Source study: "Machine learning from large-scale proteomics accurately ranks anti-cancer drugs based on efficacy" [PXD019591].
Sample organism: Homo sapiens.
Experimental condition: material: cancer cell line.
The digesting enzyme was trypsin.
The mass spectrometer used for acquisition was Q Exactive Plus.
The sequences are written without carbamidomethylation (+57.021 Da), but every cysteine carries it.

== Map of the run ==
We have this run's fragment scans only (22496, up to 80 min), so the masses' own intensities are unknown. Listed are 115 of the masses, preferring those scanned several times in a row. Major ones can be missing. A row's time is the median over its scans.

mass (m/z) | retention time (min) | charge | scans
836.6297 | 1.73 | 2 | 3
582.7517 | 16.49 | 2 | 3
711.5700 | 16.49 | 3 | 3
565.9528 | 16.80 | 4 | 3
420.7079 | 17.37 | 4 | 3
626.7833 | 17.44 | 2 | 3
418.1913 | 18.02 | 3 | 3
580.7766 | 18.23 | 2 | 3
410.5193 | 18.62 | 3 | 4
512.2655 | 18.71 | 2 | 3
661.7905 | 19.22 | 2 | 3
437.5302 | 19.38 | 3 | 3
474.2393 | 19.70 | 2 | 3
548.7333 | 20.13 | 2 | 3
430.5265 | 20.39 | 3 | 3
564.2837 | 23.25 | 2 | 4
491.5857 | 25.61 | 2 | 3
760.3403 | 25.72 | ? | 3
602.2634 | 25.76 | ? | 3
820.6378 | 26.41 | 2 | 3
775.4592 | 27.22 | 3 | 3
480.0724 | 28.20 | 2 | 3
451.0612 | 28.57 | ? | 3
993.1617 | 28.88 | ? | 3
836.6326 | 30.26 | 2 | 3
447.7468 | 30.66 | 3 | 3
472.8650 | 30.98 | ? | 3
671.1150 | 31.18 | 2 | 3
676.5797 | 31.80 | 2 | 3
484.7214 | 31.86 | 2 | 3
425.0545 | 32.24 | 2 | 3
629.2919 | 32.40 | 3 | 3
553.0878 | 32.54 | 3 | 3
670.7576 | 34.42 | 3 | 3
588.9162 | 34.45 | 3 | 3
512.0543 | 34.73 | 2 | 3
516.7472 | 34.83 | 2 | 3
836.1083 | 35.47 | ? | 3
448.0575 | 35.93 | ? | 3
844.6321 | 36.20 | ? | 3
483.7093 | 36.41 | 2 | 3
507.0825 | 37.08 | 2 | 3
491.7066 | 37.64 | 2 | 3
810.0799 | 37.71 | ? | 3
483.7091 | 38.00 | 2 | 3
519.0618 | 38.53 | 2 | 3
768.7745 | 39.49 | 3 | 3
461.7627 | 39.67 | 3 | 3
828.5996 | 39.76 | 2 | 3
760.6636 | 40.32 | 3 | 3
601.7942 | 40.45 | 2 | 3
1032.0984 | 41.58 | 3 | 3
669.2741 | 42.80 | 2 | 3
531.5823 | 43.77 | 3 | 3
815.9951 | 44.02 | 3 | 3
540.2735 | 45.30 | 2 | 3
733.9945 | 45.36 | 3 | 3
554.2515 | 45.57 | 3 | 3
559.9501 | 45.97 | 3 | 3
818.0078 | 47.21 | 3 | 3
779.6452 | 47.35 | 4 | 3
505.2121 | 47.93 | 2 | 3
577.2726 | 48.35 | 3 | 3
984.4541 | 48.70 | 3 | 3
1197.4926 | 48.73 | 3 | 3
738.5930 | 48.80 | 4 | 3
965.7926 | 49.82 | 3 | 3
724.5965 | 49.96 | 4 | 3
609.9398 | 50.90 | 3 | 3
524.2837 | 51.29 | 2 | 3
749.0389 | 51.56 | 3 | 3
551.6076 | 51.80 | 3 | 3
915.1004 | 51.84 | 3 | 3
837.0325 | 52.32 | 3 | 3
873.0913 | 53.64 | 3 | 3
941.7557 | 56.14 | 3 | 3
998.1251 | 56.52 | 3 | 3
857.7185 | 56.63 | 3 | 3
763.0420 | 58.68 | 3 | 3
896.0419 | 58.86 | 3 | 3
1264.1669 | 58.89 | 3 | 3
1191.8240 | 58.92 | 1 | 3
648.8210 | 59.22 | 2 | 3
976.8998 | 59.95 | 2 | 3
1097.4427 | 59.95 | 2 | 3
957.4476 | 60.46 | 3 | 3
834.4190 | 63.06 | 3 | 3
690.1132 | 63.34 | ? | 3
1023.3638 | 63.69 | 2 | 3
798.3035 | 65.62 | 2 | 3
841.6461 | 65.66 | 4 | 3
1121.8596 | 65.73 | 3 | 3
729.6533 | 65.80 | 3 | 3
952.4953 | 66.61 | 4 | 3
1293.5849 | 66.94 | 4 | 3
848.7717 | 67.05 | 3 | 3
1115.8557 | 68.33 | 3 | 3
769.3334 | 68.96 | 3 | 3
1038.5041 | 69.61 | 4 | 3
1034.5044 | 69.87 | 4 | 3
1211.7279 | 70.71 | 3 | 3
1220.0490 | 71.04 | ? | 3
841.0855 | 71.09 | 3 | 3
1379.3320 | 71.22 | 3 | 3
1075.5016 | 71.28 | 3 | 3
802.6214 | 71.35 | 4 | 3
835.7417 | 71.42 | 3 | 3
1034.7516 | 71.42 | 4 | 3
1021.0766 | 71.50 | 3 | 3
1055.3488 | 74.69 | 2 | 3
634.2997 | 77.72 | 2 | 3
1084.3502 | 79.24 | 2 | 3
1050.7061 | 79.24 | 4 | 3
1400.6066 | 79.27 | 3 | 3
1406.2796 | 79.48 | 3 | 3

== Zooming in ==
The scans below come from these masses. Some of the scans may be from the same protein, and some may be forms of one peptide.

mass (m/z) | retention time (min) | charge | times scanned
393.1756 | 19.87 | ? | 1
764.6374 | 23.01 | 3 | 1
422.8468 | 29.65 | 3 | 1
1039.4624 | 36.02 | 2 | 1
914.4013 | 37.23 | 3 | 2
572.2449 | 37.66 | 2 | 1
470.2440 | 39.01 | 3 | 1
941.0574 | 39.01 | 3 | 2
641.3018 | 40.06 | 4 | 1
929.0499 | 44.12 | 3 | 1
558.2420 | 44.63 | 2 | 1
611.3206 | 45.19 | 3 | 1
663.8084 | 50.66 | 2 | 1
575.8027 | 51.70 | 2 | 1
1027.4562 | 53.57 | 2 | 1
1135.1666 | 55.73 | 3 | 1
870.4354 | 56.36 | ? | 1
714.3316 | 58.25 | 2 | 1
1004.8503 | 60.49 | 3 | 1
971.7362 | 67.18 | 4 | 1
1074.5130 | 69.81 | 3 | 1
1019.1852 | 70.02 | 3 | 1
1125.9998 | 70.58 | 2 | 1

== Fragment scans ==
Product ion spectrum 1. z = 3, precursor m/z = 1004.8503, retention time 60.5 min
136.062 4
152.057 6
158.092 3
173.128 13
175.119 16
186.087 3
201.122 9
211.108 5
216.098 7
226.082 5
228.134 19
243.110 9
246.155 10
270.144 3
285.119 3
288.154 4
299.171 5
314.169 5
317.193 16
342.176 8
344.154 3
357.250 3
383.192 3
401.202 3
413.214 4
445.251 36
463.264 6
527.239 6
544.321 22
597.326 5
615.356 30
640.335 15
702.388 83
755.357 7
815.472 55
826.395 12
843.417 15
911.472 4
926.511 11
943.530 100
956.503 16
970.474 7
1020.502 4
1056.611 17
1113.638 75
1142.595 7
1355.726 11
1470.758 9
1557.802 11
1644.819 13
Identified fragments:
175.119 y1
246.155 y2
317.193 y3
445.251 y4
544.321 y5
615.356 y6
702.388 y7
815.472 y8
943.530 y9
1056.611 y10
1113.638 y11
1355.726 y13
1470.758 y14
1557.802 y15
1644.819 y16
228.134 b2
342.176 b3
843.417 b8
956.503 b9
158.092 y1-NH3
926.511 y9-NH3
463.264 y9-H2O 2+
970.474 y19-H2O 2+
1020.502 y20-NH3 2+
211.108 b2-NH3
755.357 b7-NH3
826.395 b8-NH3
173.128 int(SL-CO)
186.087 int(NA)
201.122 int(SL)
216.098 int(NT)
243.110 int(QN)
299.171 int(QGI)
314.169 int(LEA)
344.154 int(QNT)
401.202 int(SLEA)
413.214 int(VQNA)
Peptide candidates:
1. VQNTSLEAIVQNASSDNQGIQLSAVQAAR (99%)
Source protein: Importin subunit alpha-3 (KPNA4, O00629)

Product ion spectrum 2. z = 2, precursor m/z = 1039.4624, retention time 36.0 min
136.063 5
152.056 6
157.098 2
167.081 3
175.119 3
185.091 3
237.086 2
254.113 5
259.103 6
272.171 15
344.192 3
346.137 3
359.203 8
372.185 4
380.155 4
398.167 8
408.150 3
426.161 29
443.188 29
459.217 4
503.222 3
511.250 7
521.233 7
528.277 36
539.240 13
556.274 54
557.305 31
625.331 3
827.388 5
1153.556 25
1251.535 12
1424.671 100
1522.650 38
Identified fragments:
175.119 y1
272.171 y2
359.203 y3
557.305 y5
1251.535 y13
1522.650 y16
185.091 b2
443.188 b5
556.274 b6
827.388 b9
1153.556 y13-H3PO4
1424.671 y16-H3PO4
167.081 b2-H2O
254.113 b3-H2O
426.161 b5-NH3
539.240 b6-NH3
157.098 a2
528.277 a6
259.103 int(SGN)
346.137 int(SSGN)
372.185 int(SGNI)
Peptide candidates:
1. PSSGNIPSSPTASGGGS(ph)PTSPR (70%)
2. PSSGNIPSSPTAS(ph)GGGSPTSPR (15%)
Source protein: Bridging integrator 2 (BIN2, Q9UBW5)

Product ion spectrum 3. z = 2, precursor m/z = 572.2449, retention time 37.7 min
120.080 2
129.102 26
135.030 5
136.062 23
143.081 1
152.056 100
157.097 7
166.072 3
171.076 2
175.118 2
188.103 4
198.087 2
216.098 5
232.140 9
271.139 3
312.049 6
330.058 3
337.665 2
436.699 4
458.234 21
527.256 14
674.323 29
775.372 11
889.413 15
Identified fragments:
175.118 y1
232.140 y2
458.234 y4
157.097 b2
271.139 b3
527.256 y5-H3PO4
674.323 y6-H3PO4
337.665 y6-H3PO4 2+
775.372 y7-H3PO4
889.413 y8-H3PO4
129.102 a2
188.103 int(NT-CO)
198.087 int(NT-H2O)
216.098 int(NT)
120.080 immonium F
Peptide candidates:
1. GVNTFS(ph)PEGR (99%)
Source protein: Proteasome subunit alpha type-5 (PSMA5, P28066)

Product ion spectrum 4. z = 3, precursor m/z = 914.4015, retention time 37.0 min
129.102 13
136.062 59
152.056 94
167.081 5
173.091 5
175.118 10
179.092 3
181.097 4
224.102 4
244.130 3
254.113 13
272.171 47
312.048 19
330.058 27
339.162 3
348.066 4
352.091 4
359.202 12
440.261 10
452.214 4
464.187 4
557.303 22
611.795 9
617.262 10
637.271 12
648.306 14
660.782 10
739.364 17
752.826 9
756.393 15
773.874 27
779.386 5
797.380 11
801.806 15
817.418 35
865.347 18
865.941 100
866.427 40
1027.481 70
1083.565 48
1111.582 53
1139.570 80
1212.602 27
Identified fragments:
175.118 y1
272.171 y2
359.202 y3
557.303 y5
801.806 y16 2+
173.091 b2
244.130 b3
1139.570 b12
797.380 y9-H3PO4
617.262 y13-H3PO4 2+
660.782 y14-H3PO4 2+
752.826 y16-H3PO4 2+
1111.582 a12
Peptide candidates:
1. ATASPRPSSGNIPSSPTAS(ph)GGGS(ph)PTSPR (50%)
2. ATASPRPSSGNIPSSPT(ph)ASGGGS(ph)PTSPR (20%)
3. ATASPRPSSGNIPSS(ph)PTASGGGS(ph)PTSPR (10%)
Source protein: Bridging integrator 2 (BIN2, Q9UBW5), if the peptide is right

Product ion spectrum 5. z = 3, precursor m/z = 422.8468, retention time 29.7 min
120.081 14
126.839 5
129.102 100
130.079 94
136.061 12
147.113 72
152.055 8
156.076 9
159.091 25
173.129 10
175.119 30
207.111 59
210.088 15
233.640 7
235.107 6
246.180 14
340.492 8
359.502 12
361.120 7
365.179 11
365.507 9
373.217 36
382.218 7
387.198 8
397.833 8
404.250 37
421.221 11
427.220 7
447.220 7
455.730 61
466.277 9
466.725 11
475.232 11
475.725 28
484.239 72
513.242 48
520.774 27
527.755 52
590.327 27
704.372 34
Identified fragments:
147.113 y1
246.180 y2
404.250 y4
590.327 y5
704.372 y6
421.221 y7 2+
129.102 y1-H2O
455.730 y8-H3PO4 2+
484.239 y9-H3PO4 2+
527.755 y10-H3PO4 2+
159.091 immonium W
Peptide candidates:
1. GGSGS(ph)HNWGTVK (98%)
Source protein: SERPINE1 mRNA-binding protein 1 (SERBP1, Q8NC51)

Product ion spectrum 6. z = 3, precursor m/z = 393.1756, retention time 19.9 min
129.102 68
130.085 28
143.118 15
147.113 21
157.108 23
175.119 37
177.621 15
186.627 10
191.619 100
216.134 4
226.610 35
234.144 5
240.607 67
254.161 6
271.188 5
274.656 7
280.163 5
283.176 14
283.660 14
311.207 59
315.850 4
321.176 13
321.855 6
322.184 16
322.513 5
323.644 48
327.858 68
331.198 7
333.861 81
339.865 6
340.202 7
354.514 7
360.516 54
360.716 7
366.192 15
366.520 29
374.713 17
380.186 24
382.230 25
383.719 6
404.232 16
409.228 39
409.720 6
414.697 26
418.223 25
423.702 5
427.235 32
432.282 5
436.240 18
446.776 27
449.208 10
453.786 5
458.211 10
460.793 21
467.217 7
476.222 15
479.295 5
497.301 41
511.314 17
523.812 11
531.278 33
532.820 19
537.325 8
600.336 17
Identified fragments:
147.113 y1
234.144 y2
321.176 y3
157.108 b2 2+
240.607 b3 2+
129.102 y1-H2O
130.085 y1-NH3
216.134 y2-H2O
600.336 y6-H3PO4
382.230 b3-H3PO4
191.619 b3-H3PO4 2+
323.644 b5-H3PO4 2+
380.186 b6-H3PO4 2+
423.702 b7-H3PO4 2+
467.217 b8-H3PO4 2+
360.516 precursor-H3PO4 3+
Peptide candidates:
1. RRS(ph)PS(ph)LSSK (95%)
Source protein: Serine/arginine repetitive matrix protein 1 (SRRM1, Q8IYB3)

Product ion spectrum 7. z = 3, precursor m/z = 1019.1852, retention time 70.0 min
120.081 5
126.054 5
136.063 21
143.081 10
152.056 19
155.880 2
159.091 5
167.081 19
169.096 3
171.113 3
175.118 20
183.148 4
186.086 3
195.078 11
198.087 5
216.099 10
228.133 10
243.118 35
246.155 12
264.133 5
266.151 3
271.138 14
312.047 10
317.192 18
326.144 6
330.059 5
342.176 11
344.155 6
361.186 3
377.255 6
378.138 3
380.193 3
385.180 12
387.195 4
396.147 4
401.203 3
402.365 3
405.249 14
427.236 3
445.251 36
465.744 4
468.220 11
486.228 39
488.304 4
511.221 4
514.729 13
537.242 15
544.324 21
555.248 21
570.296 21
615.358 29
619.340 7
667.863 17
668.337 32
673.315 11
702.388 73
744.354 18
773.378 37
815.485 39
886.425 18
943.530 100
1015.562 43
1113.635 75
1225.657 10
Relative to scan 1, the neutral mass is about 43.00 Da heavier. The peaks in common include that scan's y2, y3, y4, y5, y6, y7, y9 and y11. Moved by the same mass: scan 1's b2 to 271.138, b3 to 385.180, b8 to 886.425.
Identified fragments:
175.118 y1
246.155 y2
317.192 y3
445.251 y4
544.324 y5
615.358 y6
702.388 y7
943.530 y9
1113.635 y11
143.081 b1
271.138 b2
385.180 b3
486.228 b4
886.425 b8
468.220 b4-H2O
555.248 b5-H2O
668.337 b6-H2O
171.113 int(GI)
186.086 int(NA)
198.087 int(NT-H2O)
216.099 int(NT)
228.133 int(VQ)
326.144 int(QNT-H2O)
342.176 int(VQN)
344.155 int(QNT)
401.203 int(SLEA)
Peptide candidates:
1. (carb)-VQNTSLEAIVQNASSDNQGIQLSAVQAAR (90%)
Source protein: Importin subunit alpha-3 (KPNA4, O00629)

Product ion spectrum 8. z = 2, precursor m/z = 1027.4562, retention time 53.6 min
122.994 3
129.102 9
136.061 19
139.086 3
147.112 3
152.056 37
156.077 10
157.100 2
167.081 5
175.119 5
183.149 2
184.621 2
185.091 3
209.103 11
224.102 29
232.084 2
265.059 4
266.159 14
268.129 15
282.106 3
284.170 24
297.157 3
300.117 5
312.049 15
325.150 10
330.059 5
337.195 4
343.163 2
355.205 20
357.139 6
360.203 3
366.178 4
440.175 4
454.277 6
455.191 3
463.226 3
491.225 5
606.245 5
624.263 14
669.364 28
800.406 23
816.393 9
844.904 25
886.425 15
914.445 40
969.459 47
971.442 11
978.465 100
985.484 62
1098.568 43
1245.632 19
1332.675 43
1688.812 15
Identified fragments:
147.112 y1
284.170 y2
355.205 y3
454.277 y4
669.364 y7
800.406 y8
914.445 y9
985.484 y10
1098.568 y11
1245.632 y12
1332.675 y13
185.091 b2
343.163 b4
129.102 y1-H2O
266.159 y2-H2O
337.195 y3-H2O
886.425 y18-H3PO4 2+
167.081 b2-H2O
268.129 b3-H2O
325.150 b4-H2O
624.263 b7-H3PO4
971.442 b10-H3PO4
157.100 a2
978.465 precursor-H3PO4 2+
209.103 int(AH)
265.059 int(PS(ph))
Peptide candidates:
1. SPTGPS(ph)N(deam)SFLANMGGTVAHK (90%)
Source protein: Splicing factor 45 (RBM17, Q96I25)

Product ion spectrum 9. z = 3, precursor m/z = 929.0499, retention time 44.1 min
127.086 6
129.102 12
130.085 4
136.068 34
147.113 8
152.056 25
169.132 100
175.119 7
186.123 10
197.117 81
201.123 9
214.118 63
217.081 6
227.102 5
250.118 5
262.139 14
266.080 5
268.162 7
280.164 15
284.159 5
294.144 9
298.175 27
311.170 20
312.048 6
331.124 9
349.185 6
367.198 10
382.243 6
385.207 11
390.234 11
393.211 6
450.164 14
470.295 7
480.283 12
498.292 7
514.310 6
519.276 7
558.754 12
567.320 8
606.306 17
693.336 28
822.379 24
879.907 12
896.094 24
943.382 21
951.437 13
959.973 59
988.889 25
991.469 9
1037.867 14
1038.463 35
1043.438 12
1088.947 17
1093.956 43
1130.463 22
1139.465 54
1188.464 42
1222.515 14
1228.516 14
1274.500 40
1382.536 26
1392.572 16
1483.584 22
Identified fragments:
147.113 y1
262.139 y2
390.234 y3
519.276 y4
606.306 y5
693.336 y6
822.379 y7
951.437 y8
1038.463 y9
1037.867 y17 2+
1188.464 y20 2+
214.118 b2
311.170 b3
129.102 y1-H2O
130.085 y1-NH3
1222.515 y11-H3PO4
1382.536 y12-H3PO4
1483.584 y13-H3PO4
988.889 y17-H3PO4 2+
1088.947 y19-H3PO4 2+
1139.465 y20-H3PO4 2+
294.144 b3-NH3
393.211 b4-NH3
186.123 a2
280.164 int(PVT-H2O)
298.175 int(PVT)
331.124 int(SEN)
385.207 int(PVTS)
498.292 int(PVTSL)
Peptide candidates:
1. VNPVTSLSENYTCS(ph)DSEESSEKDK (85%)
2. VNPVTSLSENYTCSDS(ph)EESSEKDK (10%)
Source protein: cGMP-inhibited 3',5'-cyclic phosphodiesterase 3A (PDE3A, Q14432)

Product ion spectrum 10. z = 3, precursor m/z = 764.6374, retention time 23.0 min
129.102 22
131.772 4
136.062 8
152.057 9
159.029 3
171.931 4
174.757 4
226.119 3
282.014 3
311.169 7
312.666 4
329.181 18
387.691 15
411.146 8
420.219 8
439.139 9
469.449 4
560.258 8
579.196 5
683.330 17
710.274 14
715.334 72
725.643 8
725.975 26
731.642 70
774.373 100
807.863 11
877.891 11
Identified fragments: none
Peptide candidates: unassigned

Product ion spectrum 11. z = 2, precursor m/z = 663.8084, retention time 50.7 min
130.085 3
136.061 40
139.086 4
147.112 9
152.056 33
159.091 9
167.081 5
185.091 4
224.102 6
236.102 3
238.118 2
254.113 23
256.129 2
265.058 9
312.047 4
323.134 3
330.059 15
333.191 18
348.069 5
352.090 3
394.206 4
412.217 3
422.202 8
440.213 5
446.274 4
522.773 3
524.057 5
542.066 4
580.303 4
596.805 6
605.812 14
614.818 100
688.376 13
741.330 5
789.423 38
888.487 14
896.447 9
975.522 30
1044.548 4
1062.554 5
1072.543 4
Identified fragments:
147.112 y1
333.191 y2
446.274 y3
688.376 y6
789.423 y7
888.487 y8
975.522 y9
1062.554 y10
580.303 y11 2+
265.058 b2
352.090 b3
130.085 y1-NH3
1044.548 y10-H2O
522.773 y10-H2O 2+
167.081 b2-H3PO4
254.113 b3-H3PO4
440.213 b5-H3PO4
896.447 b10-H3PO4
614.818 precursor-H3PO4 2+
185.091 int(PS)
159.091 immonium W
Peptide candidates:
1. S(ph)PSSVTGNALWK (99%)
Source protein: Telomeric repeat-binding factor 2-interacting protein 1 (TERF2IP, Q9NYB0)

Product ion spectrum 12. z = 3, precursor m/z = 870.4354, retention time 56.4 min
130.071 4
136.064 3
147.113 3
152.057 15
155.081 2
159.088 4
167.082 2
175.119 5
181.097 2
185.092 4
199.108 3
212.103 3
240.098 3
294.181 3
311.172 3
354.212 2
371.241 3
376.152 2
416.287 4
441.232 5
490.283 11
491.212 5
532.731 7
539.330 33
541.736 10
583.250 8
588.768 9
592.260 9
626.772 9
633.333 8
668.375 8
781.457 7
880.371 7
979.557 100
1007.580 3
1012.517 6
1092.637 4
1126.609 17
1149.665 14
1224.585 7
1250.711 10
Identified fragments:
175.119 y1
371.241 y3
539.330 y5
668.375 y6
781.457 y7
979.557 y9
490.283 y9 2+
1092.637 y10
1149.665 y11
1250.711 y12
354.212 y3-NH3
880.371 b7-H2O
491.212 b8-H2O 2+
541.736 b9-H2O 2+
592.260 b10-H2O 2+
181.097 int(PT-H2O)
199.108 int(PT)
441.232 int(PTLE)
Peptide candidates:
1. RVSS(ph)TWTTTTSATGLPTLEPAPVR (30%)
2. RVS(ph)STWTTTTSATGLPTLEPAPVR (25%)
3. RVSST(ph)WTTTTSATGLPTLEPAPVR (15%)
4. RVSSTWTTTTS(ph)ATGLPTLEPAPVR (5%)
Source protein: cGMP-inhibited 3',5'-cyclic phosphodiesterase 3A (PDE3A, Q14432), if the peptide is right

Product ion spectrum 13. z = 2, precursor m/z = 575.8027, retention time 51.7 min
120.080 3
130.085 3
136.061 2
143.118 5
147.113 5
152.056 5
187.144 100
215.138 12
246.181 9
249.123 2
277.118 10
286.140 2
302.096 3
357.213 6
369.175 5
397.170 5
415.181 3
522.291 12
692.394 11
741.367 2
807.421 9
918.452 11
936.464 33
Identified fragments:
147.113 y1
246.181 y2
692.394 y6
807.421 y7
936.464 y8
215.138 b2
130.085 y1-NH3
918.452 y8-H2O
187.144 a2
Peptide candidates:
1. TIEDTLMTVK (80%)
Source protein: Arfaptin-1 (ARFIP1, P53367), if the peptide is right

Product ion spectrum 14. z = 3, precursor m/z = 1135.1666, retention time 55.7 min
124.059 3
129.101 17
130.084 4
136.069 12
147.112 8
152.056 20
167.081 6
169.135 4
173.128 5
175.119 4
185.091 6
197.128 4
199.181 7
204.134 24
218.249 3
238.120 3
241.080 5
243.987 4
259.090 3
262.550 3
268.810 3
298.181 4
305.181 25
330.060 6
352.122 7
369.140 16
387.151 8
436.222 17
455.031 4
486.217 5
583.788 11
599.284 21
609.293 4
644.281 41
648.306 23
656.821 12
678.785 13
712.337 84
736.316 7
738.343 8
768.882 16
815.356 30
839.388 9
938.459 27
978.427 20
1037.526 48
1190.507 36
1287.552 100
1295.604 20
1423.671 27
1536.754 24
Identified fragments:
147.112 y1
204.134 y2
305.181 y3
436.222 y4
599.284 y5
815.356 y7
978.427 y8
1190.507 y10
1287.552 y11
644.281 y11 2+
609.293 b5
738.343 b6
839.388 b7
938.459 b8
1037.526 b9
583.788 b10 2+
1295.604 b11
648.306 b11 2+
1423.671 b12
712.337 b12 2+
1536.754 b13
768.882 b13 2+
129.101 y1-H2O
130.084 y1-NH3
678.785 y12-H3PO4 2+
241.080 int(EE-H2O)
259.090 int(EE)
369.140 int(EEQ-H2O)
387.151 int(EEQ)
486.217 int(VEEQ)
Peptide candidates:
1. KDIDHETVVEEQIIGENS(ph)PPDYSEYMTGK (99%)
Source protein: Transcriptional repressor protein YY1 (YY1, P25490)

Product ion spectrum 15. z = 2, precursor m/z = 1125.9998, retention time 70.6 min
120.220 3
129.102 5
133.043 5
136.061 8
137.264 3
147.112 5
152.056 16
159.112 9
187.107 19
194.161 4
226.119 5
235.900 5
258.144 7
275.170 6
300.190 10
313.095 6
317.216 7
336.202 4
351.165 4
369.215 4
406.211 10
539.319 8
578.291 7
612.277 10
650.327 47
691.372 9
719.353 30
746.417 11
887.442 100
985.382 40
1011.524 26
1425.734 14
Identified fragments:
147.112 y1
275.170 y2
406.211 y3
650.327 y5
187.107 b2
300.190 b3
129.102 y1-H2O
258.144 y2-NH3
719.353 y6-H3PO4
887.442 y8-H3PO4
1425.734 y13-H3PO4
159.112 a2
539.319 int(PTINI)
133.043 immonium C(cam)
Peptide candidates:
1. SVLCST(ph)PTINIPAS(ph)PFMQK (55%)
2. SVLCS(ph)TPTINIPAS(ph)PFMQK (40%)
Source protein: Lymphokine-activated killer T-cell-originated protein kinase (PBK, Q96KB5)

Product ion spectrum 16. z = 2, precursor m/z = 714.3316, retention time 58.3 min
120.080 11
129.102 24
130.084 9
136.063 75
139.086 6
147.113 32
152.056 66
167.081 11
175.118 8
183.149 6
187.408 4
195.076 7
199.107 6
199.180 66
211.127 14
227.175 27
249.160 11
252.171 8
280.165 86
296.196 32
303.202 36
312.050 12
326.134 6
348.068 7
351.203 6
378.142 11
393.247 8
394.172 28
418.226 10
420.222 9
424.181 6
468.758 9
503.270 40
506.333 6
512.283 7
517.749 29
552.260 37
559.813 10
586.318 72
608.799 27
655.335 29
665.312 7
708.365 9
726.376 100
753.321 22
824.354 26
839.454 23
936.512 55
Identified fragments:
147.113 y1
303.202 y3
418.226 y4
586.318 y6
753.321 y7
824.354 y8
517.749 y10 2+
227.175 b2
394.172 b3
129.102 y1-H2O
130.084 y1-NH3
655.335 y7-H3PO4
726.376 y8-H3PO4
839.454 y9-H3PO4
936.512 y10-H3PO4
468.758 y10-H3PO4 2+
552.260 y11-H3PO4 2+
608.799 y12-H3PO4 2+
296.196 b3-H3PO4
393.247 b4-H3PO4
506.333 b5-H3PO4
199.180 a2
378.142 int(IS(ph)P)
Peptide candidates:
1. LIS(ph)PLAS(ph)PADGVK (99%)
Source protein: Protein ELYS (AHCTF1, Q8WYP5)

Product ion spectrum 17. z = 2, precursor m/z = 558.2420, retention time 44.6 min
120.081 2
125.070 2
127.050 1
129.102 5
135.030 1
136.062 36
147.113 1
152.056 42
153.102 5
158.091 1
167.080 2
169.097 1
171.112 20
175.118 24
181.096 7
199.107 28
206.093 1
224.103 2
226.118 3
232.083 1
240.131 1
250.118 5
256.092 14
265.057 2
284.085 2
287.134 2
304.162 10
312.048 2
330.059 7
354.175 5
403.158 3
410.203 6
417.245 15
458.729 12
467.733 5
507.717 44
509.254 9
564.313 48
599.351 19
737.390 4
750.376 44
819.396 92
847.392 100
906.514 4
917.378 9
Identified fragments:
175.118 y1
304.162 y2
417.245 y3
564.313 y4
750.376 y6
917.378 y7
507.717 y8 2+
199.107 b2
158.091 y1-NH3
287.134 y2-NH3
819.396 y7-H3PO4
410.203 y7-H3PO4 2+
458.729 y8-H3PO4 2+
181.096 b2-H2O
171.112 a2
509.254 precursor-H3PO4 2+
265.057 int(PS(ph))
120.081 immonium F
Peptide candidates:
1. TPS(ph)GEFLER (99%)
Source protein: FAS-associated factor 1 (FAF1, Q9UNN5)

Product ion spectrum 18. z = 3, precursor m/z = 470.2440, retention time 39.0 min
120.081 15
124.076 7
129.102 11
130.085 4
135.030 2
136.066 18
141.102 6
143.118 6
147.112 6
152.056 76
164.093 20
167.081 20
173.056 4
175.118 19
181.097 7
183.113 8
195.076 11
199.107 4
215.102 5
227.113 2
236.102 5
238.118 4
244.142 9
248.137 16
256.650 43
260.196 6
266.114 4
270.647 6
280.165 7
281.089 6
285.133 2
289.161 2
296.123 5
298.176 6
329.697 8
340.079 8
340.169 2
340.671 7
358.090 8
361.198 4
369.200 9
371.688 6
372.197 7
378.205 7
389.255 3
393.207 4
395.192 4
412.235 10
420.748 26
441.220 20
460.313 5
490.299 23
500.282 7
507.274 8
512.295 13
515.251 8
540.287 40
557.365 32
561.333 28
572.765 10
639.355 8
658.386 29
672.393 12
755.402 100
Identified fragments:
147.112 y1
260.196 y2
460.313 y4
557.365 y5
672.393 y6
244.142 b2
372.197 b3
129.102 y1-H2O
130.085 y1-NH3
227.113 b2-NH3
441.220 b4-H3PO4
540.287 b5-H3PO4
270.647 b5-H3PO4 2+
639.355 b6-H3PO4
Peptide candidates:
1. RSQS(ph)VVDPTVLK (99%)
Source protein: Clavesin-2 (CLVS2, Q5SYC1)

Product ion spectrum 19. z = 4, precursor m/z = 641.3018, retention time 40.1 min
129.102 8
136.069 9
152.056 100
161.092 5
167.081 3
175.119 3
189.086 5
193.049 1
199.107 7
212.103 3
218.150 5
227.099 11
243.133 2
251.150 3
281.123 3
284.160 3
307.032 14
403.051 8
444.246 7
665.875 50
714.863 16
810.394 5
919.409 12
Identified fragments:
218.150 y2
444.246 y4
714.863 y12 2+
189.086 b2
129.102 y1-H2O
665.875 y12-H3PO4 2+
284.160 b3-H2O
810.394 b8-H3PO4
161.092 a2
Peptide candidates:
1. TSLEVS(ph)PNPEPPEKPVRT(ph)PEAK (55%)
Source protein: Bridging integrator 2 (BIN2, Q9UBW5), if the peptide is right

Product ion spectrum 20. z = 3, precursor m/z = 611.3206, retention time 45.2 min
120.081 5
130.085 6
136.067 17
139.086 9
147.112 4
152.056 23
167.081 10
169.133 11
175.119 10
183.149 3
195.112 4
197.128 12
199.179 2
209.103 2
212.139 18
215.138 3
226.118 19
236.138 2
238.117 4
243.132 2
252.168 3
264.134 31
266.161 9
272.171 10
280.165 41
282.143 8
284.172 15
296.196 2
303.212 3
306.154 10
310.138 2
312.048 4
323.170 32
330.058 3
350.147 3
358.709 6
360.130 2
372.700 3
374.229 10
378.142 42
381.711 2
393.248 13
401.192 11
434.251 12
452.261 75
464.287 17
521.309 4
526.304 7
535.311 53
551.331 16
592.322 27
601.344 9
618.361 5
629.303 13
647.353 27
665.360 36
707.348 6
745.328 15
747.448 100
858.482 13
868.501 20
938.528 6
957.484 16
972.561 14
Identified fragments:
147.112 y1
284.172 y2
452.261 y4
551.331 y5
747.448 y7
374.229 y7 2+
972.561 y9
535.311 y10 2+
378.142 b3
130.085 y1-NH3
266.161 y2-H2O
434.251 y4-H2O
858.482 y8-NH3
167.081 b2-H3PO4
280.165 b3-H3PO4
360.130 b3-H2O
393.248 b4-H3PO4
464.287 b5-H3PO4
521.309 b6-H3PO4
665.360 b8-H3PO4
745.328 b8-H2O
350.147 a3
169.133 int(PV-CO)
195.112 int(PP)
197.128 int(PV)
209.103 int(AH)
226.118 int(PQ)
264.134 int(SPP-H2O)
282.143 int(SPP)
296.196 int(PVV)
306.154 int(PAH)
323.170 int(PPQ)
601.344 int(PVVPAH)
618.361 int(PPQPVV)
Peptide candidates:
1. S(ph)PLLAGGSPPQPVVPAHK (99%)
Source protein: Nucleoporin NUP35 (NUP35, Q8NFH5)

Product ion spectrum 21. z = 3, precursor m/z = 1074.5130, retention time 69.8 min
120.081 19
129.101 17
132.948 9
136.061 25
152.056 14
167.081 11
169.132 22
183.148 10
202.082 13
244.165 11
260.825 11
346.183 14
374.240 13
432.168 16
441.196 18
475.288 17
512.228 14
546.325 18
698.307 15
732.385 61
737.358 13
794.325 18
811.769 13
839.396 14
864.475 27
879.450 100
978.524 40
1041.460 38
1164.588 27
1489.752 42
Identified fragments:
374.240 y3
475.288 y4
546.325 y5
732.385 y7
879.450 y8
978.524 y9
1164.588 y11
1489.752 y14
1041.460 b10
129.101 y1-H2O
512.228 b10-H2O 2+
202.082 int(SN)
441.196 int(DPVE)
120.081 immonium F
Peptide candidates:
1. KSS(ph)TGSISNVLFSTQDPVEDAVFGEATNLK (20%)
2. KSSTGS(ph)ISNVLFSTQDPVEDAVFGEATNLK (20%)
3. KS(ph)STGSISNVLFSTQDPVEDAVFGEATNLK (20%)
4. KSSTGSIS(ph)NVLFSTQDPVEDAVFGEATNLK (20%)
Source protein: DENN domain-containing protein 4C (DENND4C, Q5VZ89), if the peptide is right

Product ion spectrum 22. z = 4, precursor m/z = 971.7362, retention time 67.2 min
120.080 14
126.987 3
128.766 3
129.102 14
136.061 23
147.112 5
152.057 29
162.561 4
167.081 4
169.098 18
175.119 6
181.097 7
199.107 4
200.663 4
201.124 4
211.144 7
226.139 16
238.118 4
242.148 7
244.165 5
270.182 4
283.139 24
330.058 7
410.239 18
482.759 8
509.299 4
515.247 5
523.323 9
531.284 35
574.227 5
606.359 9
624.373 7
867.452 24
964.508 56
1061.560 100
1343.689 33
Identified fragments:
147.112 y1
244.165 y2
867.452 y8
964.508 y9
482.759 y9 2+
1061.560 y10
531.284 y10 2+
1343.689 y13
270.182 b5 2+
129.102 y1-H2O
169.098 int(PA)
181.097 int(PT-H2O)
199.107 int(PT)
201.124 int(SL)
242.148 int(LQ)
283.139 int(PAN)
410.239 int(PALQ)
523.323 int(PALQL)
624.373 int(PALQLT)
120.080 immonium F
Peptide candidates:
1. KPSLLYEGFES(ph)PTMASVPALQLTPANPPPPEVSNPK (30%)
2. KPSLLYEGFESPTMASVPALQLT(ph)PANPPPPEVSNPK (10%)
3. KPSLLYEGFESPTMAS(ph)VPALQLTPANPPPPEVSNPK (10%)
Source protein: Bromodomain-containing protein 2 (BRD2, P25440), if the peptide is right

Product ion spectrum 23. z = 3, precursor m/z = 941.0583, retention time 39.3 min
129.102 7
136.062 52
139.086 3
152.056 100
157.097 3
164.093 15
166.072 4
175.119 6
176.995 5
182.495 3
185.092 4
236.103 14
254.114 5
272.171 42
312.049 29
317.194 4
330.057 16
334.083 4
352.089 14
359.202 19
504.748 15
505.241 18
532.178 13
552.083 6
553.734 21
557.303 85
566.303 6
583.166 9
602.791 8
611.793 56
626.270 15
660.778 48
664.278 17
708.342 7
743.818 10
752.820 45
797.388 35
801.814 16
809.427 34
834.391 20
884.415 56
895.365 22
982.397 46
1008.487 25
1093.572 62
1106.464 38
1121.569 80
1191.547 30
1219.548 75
Identified fragments:
175.119 y1
272.171 y2
359.202 y3
557.303 y5
895.365 y9
982.397 y10
626.270 y13 2+
801.814 y16 2+
664.278 b6
1106.464 b11
553.734 b11 2+
1219.548 b12
797.388 y9-H3PO4
884.415 y10-H3PO4
660.778 y14-H3PO4 2+
752.820 y16-H3PO4 2+
566.303 b6-H3PO4
1008.487 b11-H3PO4
504.748 b11-H3PO4 2+
1121.569 b12-H3PO4
1191.547 a12
157.097 int(SP-CO)
185.092 int(SP)
352.089 int(PSS(ph))
Peptide candidates:
1. AT(ph)ASPRPSSGNIPSS(ph)PTASGGGS(ph)PTSPR (55%)
2. ATAS(ph)PRPSSGNIPS(ph)SPTASGGGS(ph)PTSPR (25%)
3. AT(ph)ASPRPSSGNIPS(ph)SPTASGGGS(ph)PTSPR (5%)
Source protein: Bridging integrator 2 (BIN2, Q9UBW5)

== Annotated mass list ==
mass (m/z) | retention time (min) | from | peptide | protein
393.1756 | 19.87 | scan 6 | RRS(ph)PS(ph)LSSK | SRRM1
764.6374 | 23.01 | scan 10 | unlabelled | -
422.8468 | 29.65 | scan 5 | GGSGS(ph)HNWGTVK | SERBP1
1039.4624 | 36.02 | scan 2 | PSSGNIPSSPTASGGGS(ph)PTSPR (site uncertain) | BIN2
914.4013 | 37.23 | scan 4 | ATASPRPSSGNIPSSPTAS(ph)GGGS(ph)PTSPR (uncertain) | BIN2, if the peptide is right
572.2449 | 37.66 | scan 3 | GVNTFS(ph)PEGR | PSMA5
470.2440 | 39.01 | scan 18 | RSQS(ph)VVDPTVLK | CLVS2
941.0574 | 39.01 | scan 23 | AT(ph)ASPRPSSGNIPSS(ph)PTASGGGS(ph)PTSPR (site uncertain) | BIN2
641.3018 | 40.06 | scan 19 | TSLEVS(ph)PNPEPPEKPVRT(ph)PEAK (uncertain) | BIN2, if the peptide is right
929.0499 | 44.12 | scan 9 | VNPVTSLSENYTCS(ph)DSEESSEKDK (site uncertain) | PDE3A
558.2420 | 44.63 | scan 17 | TPS(ph)GEFLER | FAF1
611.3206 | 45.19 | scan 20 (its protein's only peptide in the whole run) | S(ph)PLLAGGSPPQPVVPAHK | NUP35 (rests on one peptide)
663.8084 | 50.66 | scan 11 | S(ph)PSSVTGNALWK | TERF2IP
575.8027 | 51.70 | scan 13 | TIEDTLMTVK (uncertain) | ARFIP1, if the peptide is right
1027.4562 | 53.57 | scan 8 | SPTGPS(ph)N(deam)SFLANMGGTVAHK | RBM17
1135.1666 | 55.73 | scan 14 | KDIDHETVVEEQIIGENS(ph)PPDYSEYMTGK | YY1
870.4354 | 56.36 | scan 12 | RVSS(ph)TWTTTTSATGLPTLEPAPVR (only a guess) | PDE3A, if the peptide is right
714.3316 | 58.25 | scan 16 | LIS(ph)PLAS(ph)PADGVK | AHCTF1
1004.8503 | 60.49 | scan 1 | VQNTSLEAIVQNASSDNQGIQLSAVQAAR | KPNA4
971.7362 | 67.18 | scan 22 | KPSLLYEGFES(ph)PTMASVPALQLTPANPPPPEVSNPK (only a guess) | BRD2, if the peptide is right
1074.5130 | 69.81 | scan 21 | KSS(ph)TGSISNVLFSTQDPVEDAVFGEATNLK (only a guess) | DENND4C, if the peptide is right
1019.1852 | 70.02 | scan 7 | (carb)-VQNTSLEAIVQNASSDNQGIQLSAVQAAR | KPNA4
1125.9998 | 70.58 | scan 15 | SVLCST(ph)PTINIPAS(ph)PFMQK (site uncertain) | PBK

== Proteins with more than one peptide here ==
- Scans 2 and 23: 2 peptides of Bridging integrator 2 (BIN2, Q9UBW5). These scans cover residues 422-449 of its 565 residues. Scans 4 and 19 may belong here too.